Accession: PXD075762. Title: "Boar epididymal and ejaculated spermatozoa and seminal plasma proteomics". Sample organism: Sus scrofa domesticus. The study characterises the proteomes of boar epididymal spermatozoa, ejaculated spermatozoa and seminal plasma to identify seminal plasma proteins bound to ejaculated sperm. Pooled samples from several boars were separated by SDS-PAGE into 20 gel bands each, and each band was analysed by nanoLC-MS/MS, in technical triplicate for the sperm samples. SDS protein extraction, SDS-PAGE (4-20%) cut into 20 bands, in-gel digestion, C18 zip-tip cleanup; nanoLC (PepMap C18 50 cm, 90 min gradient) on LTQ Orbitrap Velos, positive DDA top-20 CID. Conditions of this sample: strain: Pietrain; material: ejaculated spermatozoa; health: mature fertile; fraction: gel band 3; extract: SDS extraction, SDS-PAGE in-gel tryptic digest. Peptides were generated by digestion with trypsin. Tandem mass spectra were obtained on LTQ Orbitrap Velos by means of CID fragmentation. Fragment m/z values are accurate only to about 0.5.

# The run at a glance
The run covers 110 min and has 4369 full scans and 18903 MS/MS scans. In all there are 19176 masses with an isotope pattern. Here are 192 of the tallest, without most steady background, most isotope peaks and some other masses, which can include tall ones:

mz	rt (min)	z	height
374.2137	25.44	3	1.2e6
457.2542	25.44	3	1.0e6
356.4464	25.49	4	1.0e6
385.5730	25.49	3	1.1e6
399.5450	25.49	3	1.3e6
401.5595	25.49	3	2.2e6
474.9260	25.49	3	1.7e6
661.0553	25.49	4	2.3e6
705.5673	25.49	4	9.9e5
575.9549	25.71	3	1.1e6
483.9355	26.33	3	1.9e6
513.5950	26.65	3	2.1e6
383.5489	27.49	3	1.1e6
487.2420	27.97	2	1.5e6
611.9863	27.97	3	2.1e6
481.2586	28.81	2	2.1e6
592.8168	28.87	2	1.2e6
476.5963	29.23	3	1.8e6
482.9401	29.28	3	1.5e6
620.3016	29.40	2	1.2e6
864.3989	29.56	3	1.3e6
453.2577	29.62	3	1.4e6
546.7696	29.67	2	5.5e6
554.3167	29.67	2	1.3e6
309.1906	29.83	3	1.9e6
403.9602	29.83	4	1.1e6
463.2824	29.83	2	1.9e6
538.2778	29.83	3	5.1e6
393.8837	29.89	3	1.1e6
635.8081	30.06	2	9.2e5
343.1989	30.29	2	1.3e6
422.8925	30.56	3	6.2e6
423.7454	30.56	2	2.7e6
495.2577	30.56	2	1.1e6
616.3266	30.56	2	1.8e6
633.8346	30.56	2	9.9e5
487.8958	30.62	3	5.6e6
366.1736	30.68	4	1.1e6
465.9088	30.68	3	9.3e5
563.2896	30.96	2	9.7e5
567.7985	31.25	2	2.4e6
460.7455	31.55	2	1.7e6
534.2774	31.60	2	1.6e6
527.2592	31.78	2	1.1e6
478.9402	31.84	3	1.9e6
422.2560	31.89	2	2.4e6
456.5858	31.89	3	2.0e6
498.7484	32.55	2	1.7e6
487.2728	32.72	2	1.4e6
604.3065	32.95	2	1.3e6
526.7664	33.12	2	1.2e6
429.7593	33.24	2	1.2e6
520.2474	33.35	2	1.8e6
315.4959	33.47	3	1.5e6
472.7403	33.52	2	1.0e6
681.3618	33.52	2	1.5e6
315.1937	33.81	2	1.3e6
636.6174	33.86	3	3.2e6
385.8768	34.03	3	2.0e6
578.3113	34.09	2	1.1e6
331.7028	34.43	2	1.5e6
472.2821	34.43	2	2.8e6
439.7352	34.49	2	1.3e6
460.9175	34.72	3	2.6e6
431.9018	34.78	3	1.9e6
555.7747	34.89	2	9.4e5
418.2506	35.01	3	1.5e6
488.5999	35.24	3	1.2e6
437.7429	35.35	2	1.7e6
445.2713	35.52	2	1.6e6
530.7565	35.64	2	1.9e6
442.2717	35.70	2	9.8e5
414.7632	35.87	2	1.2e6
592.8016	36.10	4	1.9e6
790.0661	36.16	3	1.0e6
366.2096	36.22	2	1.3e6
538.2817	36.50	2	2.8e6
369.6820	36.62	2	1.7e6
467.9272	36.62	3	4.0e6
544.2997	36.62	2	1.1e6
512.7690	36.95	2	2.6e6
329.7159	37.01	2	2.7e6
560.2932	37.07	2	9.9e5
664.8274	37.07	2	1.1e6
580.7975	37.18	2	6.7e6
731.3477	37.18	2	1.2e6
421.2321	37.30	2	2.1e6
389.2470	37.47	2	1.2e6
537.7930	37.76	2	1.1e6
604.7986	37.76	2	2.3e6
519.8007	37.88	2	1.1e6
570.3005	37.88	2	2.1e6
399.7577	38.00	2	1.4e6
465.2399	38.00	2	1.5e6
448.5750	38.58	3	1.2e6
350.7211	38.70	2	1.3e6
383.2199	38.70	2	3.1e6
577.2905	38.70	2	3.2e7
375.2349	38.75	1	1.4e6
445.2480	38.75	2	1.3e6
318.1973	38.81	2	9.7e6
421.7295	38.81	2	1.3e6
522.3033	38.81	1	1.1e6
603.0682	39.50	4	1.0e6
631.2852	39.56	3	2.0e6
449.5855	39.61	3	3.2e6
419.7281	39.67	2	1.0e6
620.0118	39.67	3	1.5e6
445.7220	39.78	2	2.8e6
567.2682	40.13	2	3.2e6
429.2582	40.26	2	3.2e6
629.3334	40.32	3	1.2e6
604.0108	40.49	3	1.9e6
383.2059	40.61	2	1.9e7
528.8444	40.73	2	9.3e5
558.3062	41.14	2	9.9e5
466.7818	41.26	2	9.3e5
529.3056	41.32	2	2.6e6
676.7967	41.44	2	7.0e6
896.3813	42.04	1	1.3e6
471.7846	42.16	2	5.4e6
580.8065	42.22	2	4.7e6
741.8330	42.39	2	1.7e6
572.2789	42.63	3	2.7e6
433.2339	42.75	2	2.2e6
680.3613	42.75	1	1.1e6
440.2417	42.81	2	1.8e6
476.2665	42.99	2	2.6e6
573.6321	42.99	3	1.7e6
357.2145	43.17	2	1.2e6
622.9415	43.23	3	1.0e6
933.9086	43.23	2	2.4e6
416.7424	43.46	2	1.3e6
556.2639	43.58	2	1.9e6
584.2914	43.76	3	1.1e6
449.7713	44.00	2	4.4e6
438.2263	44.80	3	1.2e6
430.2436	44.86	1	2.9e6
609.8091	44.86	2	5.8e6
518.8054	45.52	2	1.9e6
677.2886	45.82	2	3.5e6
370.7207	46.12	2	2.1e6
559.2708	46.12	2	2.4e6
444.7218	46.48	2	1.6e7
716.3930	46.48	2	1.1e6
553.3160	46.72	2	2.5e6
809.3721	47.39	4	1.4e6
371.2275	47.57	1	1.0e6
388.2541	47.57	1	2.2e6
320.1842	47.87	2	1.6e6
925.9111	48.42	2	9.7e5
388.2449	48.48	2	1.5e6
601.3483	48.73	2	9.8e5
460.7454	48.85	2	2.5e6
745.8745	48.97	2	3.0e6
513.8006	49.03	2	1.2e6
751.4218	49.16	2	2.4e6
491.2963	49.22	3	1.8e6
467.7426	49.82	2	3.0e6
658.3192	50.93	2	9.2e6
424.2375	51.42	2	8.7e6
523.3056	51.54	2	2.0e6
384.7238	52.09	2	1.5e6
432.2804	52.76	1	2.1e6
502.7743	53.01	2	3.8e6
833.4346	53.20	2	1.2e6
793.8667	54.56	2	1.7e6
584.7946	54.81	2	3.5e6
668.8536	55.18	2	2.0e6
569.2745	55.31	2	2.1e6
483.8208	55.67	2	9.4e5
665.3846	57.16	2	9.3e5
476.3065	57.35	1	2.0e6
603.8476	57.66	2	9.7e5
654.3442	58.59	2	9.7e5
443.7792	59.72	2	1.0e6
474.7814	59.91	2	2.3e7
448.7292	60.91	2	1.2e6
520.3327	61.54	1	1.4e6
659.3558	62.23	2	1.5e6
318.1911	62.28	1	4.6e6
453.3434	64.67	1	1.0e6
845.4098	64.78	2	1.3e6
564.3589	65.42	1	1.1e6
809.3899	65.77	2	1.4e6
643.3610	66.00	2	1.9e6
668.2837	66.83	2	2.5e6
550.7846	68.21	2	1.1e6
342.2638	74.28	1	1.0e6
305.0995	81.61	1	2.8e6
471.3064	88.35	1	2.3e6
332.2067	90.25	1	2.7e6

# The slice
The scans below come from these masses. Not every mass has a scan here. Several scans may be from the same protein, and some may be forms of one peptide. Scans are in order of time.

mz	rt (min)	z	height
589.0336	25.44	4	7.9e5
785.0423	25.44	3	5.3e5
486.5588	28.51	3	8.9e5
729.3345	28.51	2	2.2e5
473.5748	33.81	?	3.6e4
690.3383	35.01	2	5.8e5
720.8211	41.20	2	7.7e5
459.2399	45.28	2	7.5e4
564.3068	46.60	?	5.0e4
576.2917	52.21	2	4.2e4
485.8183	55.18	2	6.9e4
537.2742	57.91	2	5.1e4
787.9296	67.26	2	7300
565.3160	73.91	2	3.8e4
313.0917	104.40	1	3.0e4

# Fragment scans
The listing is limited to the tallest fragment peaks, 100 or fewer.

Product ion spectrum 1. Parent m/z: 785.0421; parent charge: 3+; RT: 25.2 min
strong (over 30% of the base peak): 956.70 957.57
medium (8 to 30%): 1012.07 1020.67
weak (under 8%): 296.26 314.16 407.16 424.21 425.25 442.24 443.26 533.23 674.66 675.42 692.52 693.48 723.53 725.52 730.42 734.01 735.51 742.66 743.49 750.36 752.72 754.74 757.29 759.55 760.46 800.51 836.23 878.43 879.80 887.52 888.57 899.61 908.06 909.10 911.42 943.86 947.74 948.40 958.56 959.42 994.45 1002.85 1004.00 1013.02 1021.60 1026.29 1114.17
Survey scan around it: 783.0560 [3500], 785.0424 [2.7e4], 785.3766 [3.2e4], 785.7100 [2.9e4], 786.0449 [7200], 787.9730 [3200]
Marked peaks:
956.70: y20++
1020.67: y21++
442.24: b5
692.52: y14++
424.21: b5-H2O
908.06: y19++
742.66: y23+++
836.23: y17++
443.26: b5 isotope
425.25: b5-H2O isotope
Putative IDs:
* GAGKQPGSASEGRGPEAGPEAASER 0.90
Protein: a variant or close relative of SSD domain-containing protein (A0A8D0Z467)

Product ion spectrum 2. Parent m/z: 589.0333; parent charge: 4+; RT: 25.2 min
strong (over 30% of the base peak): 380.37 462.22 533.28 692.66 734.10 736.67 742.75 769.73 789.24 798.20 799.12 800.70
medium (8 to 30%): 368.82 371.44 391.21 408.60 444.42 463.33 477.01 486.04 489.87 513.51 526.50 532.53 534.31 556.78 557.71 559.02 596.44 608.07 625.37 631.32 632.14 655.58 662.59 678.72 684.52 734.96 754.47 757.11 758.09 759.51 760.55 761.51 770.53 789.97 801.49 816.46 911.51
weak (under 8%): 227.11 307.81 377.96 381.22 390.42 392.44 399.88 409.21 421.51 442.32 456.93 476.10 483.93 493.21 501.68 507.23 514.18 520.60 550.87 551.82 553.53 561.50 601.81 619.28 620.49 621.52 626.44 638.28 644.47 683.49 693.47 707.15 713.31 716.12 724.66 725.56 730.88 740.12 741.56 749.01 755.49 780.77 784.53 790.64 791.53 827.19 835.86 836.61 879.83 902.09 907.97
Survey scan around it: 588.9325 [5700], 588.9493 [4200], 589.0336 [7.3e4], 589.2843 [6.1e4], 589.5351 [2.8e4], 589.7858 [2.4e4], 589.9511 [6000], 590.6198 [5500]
Same neutral mass as scan 1, at another charge and at about the same time. Shared peaks include scan 1's b5, y14++ and y23+++.
Marked peaks:
798.20: b18++
380.37: y7++
742.75: y23+++
462.22: y4
692.66: y14++
769.73: b17++
800.70: y16++
533.28: y5
734.10: b16++
757.11: y15++
759.51: y7
662.59: y6
596.44: b7
463.33: y4 isotope
391.21: y3
486.04: b11++
754.47: b9
444.42: y9++ or y4-H2O
489.87: b16+++
816.46: y8
442.32: b5
683.49: b8
755.49: b9 isotope
Putative IDs:
* GAGKQPGSASEGRGPEAGPEAASER 0.99
Protein: a variant or close relative of SSD domain-containing protein (A0A8D0Z467)

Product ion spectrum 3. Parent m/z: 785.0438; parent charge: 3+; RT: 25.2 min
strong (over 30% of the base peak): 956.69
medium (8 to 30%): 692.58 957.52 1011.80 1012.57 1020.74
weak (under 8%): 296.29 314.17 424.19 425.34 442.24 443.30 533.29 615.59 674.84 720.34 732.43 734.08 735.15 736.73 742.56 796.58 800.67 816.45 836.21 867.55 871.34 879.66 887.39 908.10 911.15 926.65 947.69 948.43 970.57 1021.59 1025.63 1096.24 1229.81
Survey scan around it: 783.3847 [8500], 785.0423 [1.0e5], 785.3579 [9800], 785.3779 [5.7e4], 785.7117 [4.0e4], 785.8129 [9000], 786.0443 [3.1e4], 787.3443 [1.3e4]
Same precursor as scan 1 and at about the same time. Recurring here: that scan's b5, y14++, y17++, y19++, y20++ and y21++.
Marked peaks:
956.69: y20++
1020.74: y21++
1011.80: y21-H2O++ or y21-NH3++
692.58: y14++
442.24: b5
908.10: y19++
424.19: b5-H2O
836.21: y17++
800.67: y16++
879.66: y18++
443.30: b5 isotope
Putative IDs:
* GAGKQPGSASEGRGPEAGPEAASER 0.90
Protein: a variant or close relative of SSD domain-containing protein (A0A8D0Z467)

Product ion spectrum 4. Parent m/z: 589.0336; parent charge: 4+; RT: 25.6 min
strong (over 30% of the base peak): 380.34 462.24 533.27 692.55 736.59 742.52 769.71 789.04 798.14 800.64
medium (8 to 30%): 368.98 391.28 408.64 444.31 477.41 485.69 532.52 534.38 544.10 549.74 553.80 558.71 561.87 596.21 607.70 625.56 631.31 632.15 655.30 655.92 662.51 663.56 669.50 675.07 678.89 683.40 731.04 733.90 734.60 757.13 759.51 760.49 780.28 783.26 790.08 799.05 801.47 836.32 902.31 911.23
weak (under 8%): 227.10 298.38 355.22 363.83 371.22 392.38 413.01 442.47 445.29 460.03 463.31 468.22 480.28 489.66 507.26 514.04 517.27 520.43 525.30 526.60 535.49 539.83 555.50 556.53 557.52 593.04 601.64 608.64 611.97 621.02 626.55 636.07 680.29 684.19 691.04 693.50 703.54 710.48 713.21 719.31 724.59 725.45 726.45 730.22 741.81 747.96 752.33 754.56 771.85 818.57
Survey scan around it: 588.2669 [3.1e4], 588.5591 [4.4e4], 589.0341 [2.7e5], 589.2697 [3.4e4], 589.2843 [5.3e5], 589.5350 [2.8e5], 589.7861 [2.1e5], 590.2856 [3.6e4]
Same neutral mass as scan 1, at another charge and at about the same time. Shared peaks include that scan's y14++, y17++ and y23+++.
Marked peaks:
798.14: b18++
742.52: y23+++
800.64: y16++
380.34: y7++
789.04: b18-H2O++
462.24: y4
533.27: y5
769.71: b17++
692.55: y14++
757.13: y15++
662.51: y6
733.90: b16++
391.28: y3
534.38: y5 isotope
759.51: y7
683.40: b8
836.32: y17++
596.21: b7
444.31: y4-H2O or y9++
663.56: y6 isotope
911.23: b20++
669.50: b15++
463.31: y4 isotope
754.56: b9
392.38: y3 isotope
Putative IDs:
* GAGKQPGSASEGRGPEAGPEAASER 0.99
Protein: a variant or close relative of SSD domain-containing protein (A0A8D0Z467)

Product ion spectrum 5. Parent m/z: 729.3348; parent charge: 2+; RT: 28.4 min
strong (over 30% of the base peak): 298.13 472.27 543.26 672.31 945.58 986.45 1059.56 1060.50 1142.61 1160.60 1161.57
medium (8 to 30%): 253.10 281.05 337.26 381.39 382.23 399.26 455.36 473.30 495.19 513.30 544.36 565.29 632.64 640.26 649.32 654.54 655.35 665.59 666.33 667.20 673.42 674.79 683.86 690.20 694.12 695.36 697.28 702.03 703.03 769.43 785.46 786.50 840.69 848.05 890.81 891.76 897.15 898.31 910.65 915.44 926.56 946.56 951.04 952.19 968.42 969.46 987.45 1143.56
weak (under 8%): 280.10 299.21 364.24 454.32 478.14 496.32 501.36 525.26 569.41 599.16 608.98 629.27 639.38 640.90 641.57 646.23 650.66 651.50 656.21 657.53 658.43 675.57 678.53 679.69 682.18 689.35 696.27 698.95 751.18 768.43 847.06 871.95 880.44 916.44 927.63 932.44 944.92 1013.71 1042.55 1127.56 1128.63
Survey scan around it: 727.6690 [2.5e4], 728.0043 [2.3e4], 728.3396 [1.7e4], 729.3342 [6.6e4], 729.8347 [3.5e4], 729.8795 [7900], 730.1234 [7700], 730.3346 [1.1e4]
Marked peaks:
543.26: y5
1160.60: y10
298.13: b2
472.27: y4
1059.56: y9
1161.57: y10 isotope
672.31: y6
945.58: y8
1060.50: y9 isotope
986.45: b8
915.44: b7
786.50: b6
785.46: y7
898.31: b7-NH3
544.36: y5 isotope
649.32: y11++
473.30: y4 isotope
968.42: b8-H2O
946.56: y8 isotope
399.26: b3
513.30: b4
987.45: b8 isotope
455.36: y4-NH3
495.19: b4-H2O
454.32: y4-H2O
280.10: b2-H2O
525.26: y5-H2O
1042.55: y9-NH3
916.44: b7 isotope
Putative IDs:
* C[Carbamidomethyl]HTNC[Carbamidomethyl]LEAPLSR 0.99
Protein: SSD domain-containing protein (A0A8D0Z467)

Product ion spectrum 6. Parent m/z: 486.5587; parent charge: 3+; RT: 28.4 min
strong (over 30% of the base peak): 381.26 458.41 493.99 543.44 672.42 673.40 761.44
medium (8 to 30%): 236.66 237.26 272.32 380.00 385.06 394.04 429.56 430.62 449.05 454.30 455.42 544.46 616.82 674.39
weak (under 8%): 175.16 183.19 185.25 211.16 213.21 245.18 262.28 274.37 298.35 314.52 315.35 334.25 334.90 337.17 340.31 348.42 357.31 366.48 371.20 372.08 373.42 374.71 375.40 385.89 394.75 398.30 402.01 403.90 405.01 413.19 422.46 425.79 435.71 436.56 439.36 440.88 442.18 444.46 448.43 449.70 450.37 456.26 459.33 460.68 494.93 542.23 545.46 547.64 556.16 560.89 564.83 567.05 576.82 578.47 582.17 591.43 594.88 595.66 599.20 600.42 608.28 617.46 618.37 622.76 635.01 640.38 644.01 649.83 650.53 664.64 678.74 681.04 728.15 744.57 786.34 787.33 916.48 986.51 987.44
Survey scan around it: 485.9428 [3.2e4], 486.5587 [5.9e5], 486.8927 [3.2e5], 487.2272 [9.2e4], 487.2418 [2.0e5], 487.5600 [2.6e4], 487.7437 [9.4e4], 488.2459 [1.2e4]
The same neutral mass as scan 5, at another charge and at about the same time. Shared peaks include scan 5's b6, b8, y5 and y6.
Marked peaks:
381.26: b3-H2O
493.99: b8++
672.42: y6
543.44: y5
458.41: b7++
455.42: y4-NH3
236.66: y4++
454.30: y4-H2O
544.46: y5 isotope
272.32: y5++
262.28: y2
375.40: y3
786.34: b6
175.16: y1
986.51: b8
456.26: y4-NH3 isotope
787.33: b6 isotope
Putative IDs:
* C[Carbamidomethyl]HTNC[Carbamidomethyl]LEAPLSR 0.99
Protein: SSD domain-containing protein (A0A8D0Z467)

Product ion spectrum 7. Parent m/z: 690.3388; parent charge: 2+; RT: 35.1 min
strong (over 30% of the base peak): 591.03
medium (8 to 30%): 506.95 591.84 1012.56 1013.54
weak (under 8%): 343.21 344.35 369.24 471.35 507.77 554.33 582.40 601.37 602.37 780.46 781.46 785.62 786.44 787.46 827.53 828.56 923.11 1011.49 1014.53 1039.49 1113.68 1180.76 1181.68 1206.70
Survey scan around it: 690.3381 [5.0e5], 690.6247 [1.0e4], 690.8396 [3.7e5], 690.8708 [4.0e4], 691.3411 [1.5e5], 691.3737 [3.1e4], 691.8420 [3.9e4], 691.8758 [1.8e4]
Marked peaks:
1011.49: y8
343.21: y3
369.24: b4
471.35: y4
Putative IDs:
* AEPAPEWQQPAR 0.90
Protein: SSD domain-containing protein (A0A8D0Z467)

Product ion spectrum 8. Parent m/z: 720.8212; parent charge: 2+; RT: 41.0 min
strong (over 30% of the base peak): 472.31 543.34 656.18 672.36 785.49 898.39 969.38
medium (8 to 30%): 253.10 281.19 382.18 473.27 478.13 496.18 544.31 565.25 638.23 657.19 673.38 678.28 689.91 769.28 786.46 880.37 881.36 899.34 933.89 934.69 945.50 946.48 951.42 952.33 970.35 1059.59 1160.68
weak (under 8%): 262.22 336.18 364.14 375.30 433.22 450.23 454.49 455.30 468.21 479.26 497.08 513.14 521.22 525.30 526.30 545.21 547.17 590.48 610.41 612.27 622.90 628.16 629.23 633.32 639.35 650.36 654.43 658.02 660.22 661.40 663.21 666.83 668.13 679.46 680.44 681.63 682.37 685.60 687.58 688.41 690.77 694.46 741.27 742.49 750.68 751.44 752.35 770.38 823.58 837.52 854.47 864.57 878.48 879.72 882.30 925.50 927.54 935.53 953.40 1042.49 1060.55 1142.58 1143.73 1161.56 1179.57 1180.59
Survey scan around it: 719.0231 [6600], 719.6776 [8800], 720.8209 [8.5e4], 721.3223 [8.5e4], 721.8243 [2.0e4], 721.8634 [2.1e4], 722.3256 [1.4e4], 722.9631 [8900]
Relative to scan 6, the neutral mass is about 17.03 Da lighter. Recurring here: scan 6's y2, y3, y5 and y6. Shifted by that mass: scan 6's b6 to 769.28, b8 to 969.38.
Marked peaks:
472.31: y4
543.34: y5
672.36: y6
898.39: b7
785.49: y7
969.38: b8
656.18: b5
945.50: y8
673.38: y6 isotope
544.31: y5 isotope
1059.59: y9
478.13: b4-H2O
881.36: b7-NH3
496.18: b4
769.28: b6
899.34: b7 isotope
382.18: b3
1160.68: y10
253.10: a2
880.37: b7-H2O
281.19: b2
638.23: b5-H2O
970.35: b8 isotope
786.46: y7 isotope
946.48: y8 isotope
952.33: b8-NH3
951.42: b8-H2O
657.19: b5 isotope
654.43: y6-H2O
628.16: a5
1060.55: y9 isotope
455.30: y4-NH3
639.35: b5-H2O isotope
525.30: y5-H2O
1179.57: b10
741.27: a6
770.38: b6 isotope
497.08: b4 isotope
953.40: b8-NH3 isotope
1042.49: y9-NH3
1180.59: b10 isotope
262.22: y2
882.30: b7-NH3 isotope
468.21: a4
375.30: y3
927.54: y8-H2O
364.14: b3-H2O
1142.58: y10-H2O
Putative IDs:
* C[Pyro-carbamidomethyl]HTNC[Carbamidomethyl]LEAPLSR 0.75
* none of these 0.25
Protein: SSD domain-containing protein (A0A8D0Z467), if the peptide is right

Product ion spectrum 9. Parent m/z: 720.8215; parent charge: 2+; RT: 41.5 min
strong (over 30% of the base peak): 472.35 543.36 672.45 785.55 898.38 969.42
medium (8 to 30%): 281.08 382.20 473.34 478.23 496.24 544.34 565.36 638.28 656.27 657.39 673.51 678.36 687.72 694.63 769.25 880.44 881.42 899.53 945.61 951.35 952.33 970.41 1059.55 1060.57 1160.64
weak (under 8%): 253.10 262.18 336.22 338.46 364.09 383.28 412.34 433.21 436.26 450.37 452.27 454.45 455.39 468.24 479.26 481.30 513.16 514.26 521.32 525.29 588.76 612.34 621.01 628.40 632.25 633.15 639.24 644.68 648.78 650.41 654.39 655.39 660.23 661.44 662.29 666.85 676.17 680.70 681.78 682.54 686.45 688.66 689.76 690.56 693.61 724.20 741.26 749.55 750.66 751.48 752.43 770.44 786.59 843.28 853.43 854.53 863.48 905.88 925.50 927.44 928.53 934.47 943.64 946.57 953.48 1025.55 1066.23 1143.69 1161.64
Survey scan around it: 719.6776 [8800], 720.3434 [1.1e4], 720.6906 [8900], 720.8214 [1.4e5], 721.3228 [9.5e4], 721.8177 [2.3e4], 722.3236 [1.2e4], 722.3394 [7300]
Against scan 6, this peptide measures about 17.03 Da lighter. The peaks in common include scan 6's y2, y5 and y6. Moved by the same mass: scan 6's b6 to 769.25, b8 to 969.42.
Marked peaks:
472.35: y4
543.36: y5
672.45: y6
898.38: b7
969.42: b8
785.55: y7
656.27: b5
945.61: y8
970.41: b8 isotope
382.20: b3
1059.55: y9
544.34: y5 isotope
673.51: y6 isotope
899.53: b7 isotope
478.23: b4-H2O
496.24: b4
769.25: b6
657.39: b5 isotope
952.33: b8-NH3
881.42: b7-NH3
951.35: b8-H2O
638.28: b5-H2O
281.08: b2
880.44: b7-H2O
1060.57: y9 isotope
1160.64: y10
786.59: y7 isotope
654.39: y6-H2O
253.10: a2
946.57: y8 isotope
262.18: y2
364.09: b3-H2O
468.24: a4
953.48: b8-NH3 isotope
770.44: b6 isotope
383.28: b3 isotope
Putative IDs:
* C[Pyro-carbamidomethyl]HTNC[Carbamidomethyl]LEAPLSR 0.75
* none of these 0.25
Protein: SSD domain-containing protein (A0A8D0Z467), if the peptide is right

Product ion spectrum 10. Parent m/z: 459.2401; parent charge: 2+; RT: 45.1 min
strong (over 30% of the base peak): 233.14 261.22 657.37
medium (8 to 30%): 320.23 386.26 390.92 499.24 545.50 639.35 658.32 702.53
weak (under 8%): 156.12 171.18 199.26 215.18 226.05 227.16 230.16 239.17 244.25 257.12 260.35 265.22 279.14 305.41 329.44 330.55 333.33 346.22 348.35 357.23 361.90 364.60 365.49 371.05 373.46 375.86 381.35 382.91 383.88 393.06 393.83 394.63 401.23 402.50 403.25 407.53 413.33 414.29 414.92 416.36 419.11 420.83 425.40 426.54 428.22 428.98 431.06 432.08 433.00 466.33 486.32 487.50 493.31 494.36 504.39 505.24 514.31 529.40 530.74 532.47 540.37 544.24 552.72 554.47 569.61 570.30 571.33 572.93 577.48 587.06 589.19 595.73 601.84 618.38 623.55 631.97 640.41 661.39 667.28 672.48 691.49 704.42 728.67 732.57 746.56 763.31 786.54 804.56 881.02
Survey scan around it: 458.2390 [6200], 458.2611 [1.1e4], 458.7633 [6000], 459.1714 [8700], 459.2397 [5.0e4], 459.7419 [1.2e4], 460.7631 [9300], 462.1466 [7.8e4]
Marked peaks:
657.37: y6 or b6
261.22: y2 or b2
233.14: a2
320.23: a3
639.35: b6-H2O or y6-H2O
544.24: b5
Putative IDs:
* [Acetyl]-M[Oxidation]ASPVLNK 0.50
* none of these 0.50
Protein: Cytochrome P450 family 27 subfamily A member 1 (CYP27A1, A0A4X1UIK2), if the peptide is right

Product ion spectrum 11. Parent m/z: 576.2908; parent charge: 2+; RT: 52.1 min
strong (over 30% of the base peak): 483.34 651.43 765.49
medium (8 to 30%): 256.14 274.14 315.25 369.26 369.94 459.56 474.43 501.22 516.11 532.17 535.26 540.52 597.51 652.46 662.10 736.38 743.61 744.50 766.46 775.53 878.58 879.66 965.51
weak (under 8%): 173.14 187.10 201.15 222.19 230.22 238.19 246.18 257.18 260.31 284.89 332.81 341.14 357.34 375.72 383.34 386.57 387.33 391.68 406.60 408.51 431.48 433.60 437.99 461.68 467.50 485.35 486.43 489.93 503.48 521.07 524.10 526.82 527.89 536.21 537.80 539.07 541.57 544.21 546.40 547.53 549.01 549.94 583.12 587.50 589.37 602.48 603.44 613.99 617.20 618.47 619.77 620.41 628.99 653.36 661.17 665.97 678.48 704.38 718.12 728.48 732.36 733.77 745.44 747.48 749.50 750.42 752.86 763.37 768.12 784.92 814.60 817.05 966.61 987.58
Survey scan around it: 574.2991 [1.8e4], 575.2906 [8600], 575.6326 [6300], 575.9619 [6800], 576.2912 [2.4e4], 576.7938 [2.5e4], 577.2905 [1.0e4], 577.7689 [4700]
Marked peaks:
765.49: y6
651.43: y5
483.34: y8++
369.26: b4-H2O
766.46: y6 isotope
474.43: y8-H2O++
256.14: b3-H2O
878.58: y7
652.46: y5 isotope
274.14: b3
965.51: y8
501.22: b5
879.66: y7 isotope
260.31: y2
966.61: y8 isotope
187.10: b2
246.18: a3
987.58: b9-H2O
Putative IDs:
* DASINPM[Oxidation]FLK 0.99
Protein: Ankyrin and armadillo repeat containing (ANKAR, A0A4X1THP3)

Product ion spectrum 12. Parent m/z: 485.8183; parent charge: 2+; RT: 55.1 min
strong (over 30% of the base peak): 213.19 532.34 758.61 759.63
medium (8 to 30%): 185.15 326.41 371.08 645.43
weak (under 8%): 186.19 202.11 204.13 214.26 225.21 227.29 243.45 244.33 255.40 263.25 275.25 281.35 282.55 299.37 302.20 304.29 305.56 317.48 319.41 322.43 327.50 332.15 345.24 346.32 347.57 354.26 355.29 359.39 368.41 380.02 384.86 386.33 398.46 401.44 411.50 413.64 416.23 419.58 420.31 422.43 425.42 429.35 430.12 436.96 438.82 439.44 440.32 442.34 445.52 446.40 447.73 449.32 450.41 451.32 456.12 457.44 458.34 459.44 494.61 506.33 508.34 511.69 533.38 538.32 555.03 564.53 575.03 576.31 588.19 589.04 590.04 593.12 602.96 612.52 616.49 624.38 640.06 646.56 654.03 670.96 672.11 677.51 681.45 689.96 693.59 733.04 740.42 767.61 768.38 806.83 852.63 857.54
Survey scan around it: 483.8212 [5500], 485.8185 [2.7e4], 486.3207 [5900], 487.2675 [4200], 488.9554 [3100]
Marked peaks:
758.61: y7
213.19: b2
532.34: y5
759.63: y7 isotope
185.15: a2
645.43: y6
326.41: b3
371.08: y7-H2O++
533.38: y5 isotope
857.54: y8
646.56: y6 isotope
439.44: b4
767.61: b7
508.34: b5-H2O
204.13: y2
Putative IDs:
* IVLLSQLGK 0.99
Protein: Ankyrin and armadillo repeat containing (ANKAR, A0A4X1THP3)

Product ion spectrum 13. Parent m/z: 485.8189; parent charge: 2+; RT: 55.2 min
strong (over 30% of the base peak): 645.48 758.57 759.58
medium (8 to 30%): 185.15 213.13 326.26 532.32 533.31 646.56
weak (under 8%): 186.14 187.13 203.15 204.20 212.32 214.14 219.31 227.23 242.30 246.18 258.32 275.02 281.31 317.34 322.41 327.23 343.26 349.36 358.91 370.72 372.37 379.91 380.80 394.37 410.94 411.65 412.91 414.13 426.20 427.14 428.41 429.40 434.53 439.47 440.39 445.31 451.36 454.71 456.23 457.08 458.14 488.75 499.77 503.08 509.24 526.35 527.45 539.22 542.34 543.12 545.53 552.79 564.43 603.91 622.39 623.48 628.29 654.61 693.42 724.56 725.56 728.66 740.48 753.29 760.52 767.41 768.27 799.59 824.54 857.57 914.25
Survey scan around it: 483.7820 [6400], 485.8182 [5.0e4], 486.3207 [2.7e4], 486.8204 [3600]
The same precursor as scan 12 and at about the same time. The peaks in common include scan 12's b2, b3, b4, b7, y2, y5, y6 and y7.
Marked peaks:
758.57: y7
759.58: y7 isotope
645.48: y6
532.32: y5
213.13: b2
185.15: a2
326.26: b3
646.56: y6 isotope
533.31: y5 isotope
439.47: b4
379.91: y7++
445.31: y4
204.20: y2
429.40: y8++
824.54: b8
526.35: b5
767.41: b7
527.45: b5 isotope
Putative IDs:
* IVLLSQLGK 0.99
Protein: Ankyrin and armadillo repeat containing (ANKAR, A0A4X1THP3)

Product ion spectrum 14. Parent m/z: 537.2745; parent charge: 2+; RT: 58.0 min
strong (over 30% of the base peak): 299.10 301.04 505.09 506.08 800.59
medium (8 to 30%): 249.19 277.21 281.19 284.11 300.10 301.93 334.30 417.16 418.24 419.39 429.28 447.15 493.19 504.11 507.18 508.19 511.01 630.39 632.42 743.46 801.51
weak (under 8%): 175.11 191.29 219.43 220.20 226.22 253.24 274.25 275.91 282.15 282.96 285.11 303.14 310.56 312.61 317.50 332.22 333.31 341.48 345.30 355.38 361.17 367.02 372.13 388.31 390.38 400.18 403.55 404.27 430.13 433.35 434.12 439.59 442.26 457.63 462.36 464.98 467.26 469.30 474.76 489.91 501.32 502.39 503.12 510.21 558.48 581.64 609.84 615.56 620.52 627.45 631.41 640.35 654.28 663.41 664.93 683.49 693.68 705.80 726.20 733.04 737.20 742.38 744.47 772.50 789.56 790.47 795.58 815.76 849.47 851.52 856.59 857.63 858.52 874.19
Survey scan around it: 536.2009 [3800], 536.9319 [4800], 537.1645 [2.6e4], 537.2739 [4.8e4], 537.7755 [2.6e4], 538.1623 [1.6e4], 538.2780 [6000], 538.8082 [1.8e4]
Marked peaks: -
Putative IDs: unidentified

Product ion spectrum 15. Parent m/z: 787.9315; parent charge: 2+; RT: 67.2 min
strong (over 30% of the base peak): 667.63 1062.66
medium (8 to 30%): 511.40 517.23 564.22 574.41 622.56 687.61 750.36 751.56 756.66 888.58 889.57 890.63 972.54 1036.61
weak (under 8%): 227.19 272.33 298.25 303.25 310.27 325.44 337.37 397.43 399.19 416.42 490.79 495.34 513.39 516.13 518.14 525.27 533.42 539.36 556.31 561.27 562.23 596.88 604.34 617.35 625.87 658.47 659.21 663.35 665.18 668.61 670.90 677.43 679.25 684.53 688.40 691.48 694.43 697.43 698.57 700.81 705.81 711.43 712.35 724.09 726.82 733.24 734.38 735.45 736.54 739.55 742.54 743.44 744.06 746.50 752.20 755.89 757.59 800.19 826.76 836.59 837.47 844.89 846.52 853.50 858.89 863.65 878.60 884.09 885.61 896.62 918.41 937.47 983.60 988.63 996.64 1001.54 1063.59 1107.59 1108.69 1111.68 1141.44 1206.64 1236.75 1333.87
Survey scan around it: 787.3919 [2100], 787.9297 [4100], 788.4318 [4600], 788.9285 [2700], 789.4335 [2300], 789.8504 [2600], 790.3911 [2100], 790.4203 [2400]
Marked peaks:
667.63: y12++
574.41: y5
687.61: y6
517.23: y4
1036.61: y9
889.57: y8
511.40: a6
888.58: b9
1107.59: y10
1001.54: b10
303.25: y2
539.36: b6
1333.87: y12
416.42: y3
518.14: y4 isotope
983.60: b10-H2O
1108.69: y10 isotope
1236.75: y11
Putative IDs:
* AGIPEAFTTLGTIQR 0.99
Protein: Ankyrin and armadillo repeat containing (ANKAR, A0A4X1THP3)

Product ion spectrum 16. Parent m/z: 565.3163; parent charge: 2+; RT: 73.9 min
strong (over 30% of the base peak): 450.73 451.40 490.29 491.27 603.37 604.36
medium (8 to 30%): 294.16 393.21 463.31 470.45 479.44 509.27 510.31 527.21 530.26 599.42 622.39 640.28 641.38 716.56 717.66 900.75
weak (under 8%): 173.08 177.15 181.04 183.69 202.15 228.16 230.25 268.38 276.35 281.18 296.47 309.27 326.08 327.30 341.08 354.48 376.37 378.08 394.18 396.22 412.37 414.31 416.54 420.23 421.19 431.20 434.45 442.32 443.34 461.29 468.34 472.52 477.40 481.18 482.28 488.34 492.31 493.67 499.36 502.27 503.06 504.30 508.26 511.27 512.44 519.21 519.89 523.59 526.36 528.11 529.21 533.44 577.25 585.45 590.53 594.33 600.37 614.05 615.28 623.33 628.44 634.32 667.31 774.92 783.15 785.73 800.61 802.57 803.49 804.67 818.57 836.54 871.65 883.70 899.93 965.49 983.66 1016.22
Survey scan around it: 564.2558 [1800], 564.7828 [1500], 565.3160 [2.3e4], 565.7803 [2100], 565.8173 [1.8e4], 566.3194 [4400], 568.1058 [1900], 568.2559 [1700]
Marked peaks:
490.29: y4
603.37: y5
450.73: y8++
491.27: y4 isotope
604.36: y5 isotope
509.27: b6-H2O
640.28: b7
716.56: y6
622.39: b7-H2O
527.21: b6
294.16: y2
479.44: y9++
470.45: y9-H2O++
641.38: b7 isotope
393.21: y3
717.66: y6 isotope
510.31: b6-H2O isotope
803.49: y7
396.22: b5-H2O
965.49: b10-H2O
394.18: y3 isotope
202.15: a3
528.11: b6 isotope
173.08: b2
Putative IDs:
* N[Deamidated]GGPSIIPVFK 0.98
Protein: Ankyrin and armadillo repeat containing (ANKAR, A0A4X1THP3)

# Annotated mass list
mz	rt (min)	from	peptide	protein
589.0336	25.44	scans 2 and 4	GAGKQPGSASEGRGPEAGPEAASER	a variant or close relative of SSD domain-containing protein (A0A8D0Z467)
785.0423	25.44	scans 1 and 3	GAGKQPGSASEGRGPEAGPEAASER	a variant or close relative of SSD domain-containing protein (A0A8D0Z467)
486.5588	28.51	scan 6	C[Carbamidomethyl]HTNC[Carbamidomethyl]LEAPLSR	SSD domain-containing protein (A0A8D0Z467)
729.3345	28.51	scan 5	C[Carbamidomethyl]HTNC[Carbamidomethyl]LEAPLSR	SSD domain-containing protein (A0A8D0Z467)
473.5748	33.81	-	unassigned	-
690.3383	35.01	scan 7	AEPAPEWQQPAR	SSD domain-containing protein (A0A8D0Z467)
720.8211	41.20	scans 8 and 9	C[Pyro-carbamidomethyl]HTNC[Carbamidomethyl]LEAPLSR (uncertain)	SSD domain-containing protein (A0A8D0Z467), if the peptide is right
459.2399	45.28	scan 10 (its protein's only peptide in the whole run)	[Acetyl]-M[Oxidation]ASPVLNK (uncertain)	CYP27A1, if the peptide is right (rests on one peptide)
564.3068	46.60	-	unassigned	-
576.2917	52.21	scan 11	DASINPM[Oxidation]FLK	ANKAR
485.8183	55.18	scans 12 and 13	IVLLSQLGK	ANKAR
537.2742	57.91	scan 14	unassigned	-
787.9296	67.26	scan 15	AGIPEAFTTLGTIQR	ANKAR
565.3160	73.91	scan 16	N[Deamidated]GGPSIIPVFK	ANKAR
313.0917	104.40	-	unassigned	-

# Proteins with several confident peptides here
- Scans 1, 2, 3, 4, 5, 6 and 7: 3 peptides of SSD domain-containing protein (A0A8D0Z467) or of its close relatives. Scans 8 and 9 may belong here too.
- Scans 11, 12, 13, 15 and 16: 4 peptides of Ankyrin and armadillo repeat containing (ANKAR, A0A4X1THP3). These scans cover residues 1245-1259, 1313-1322, 1340-1350 and 1413-1421 of its 1433 residues.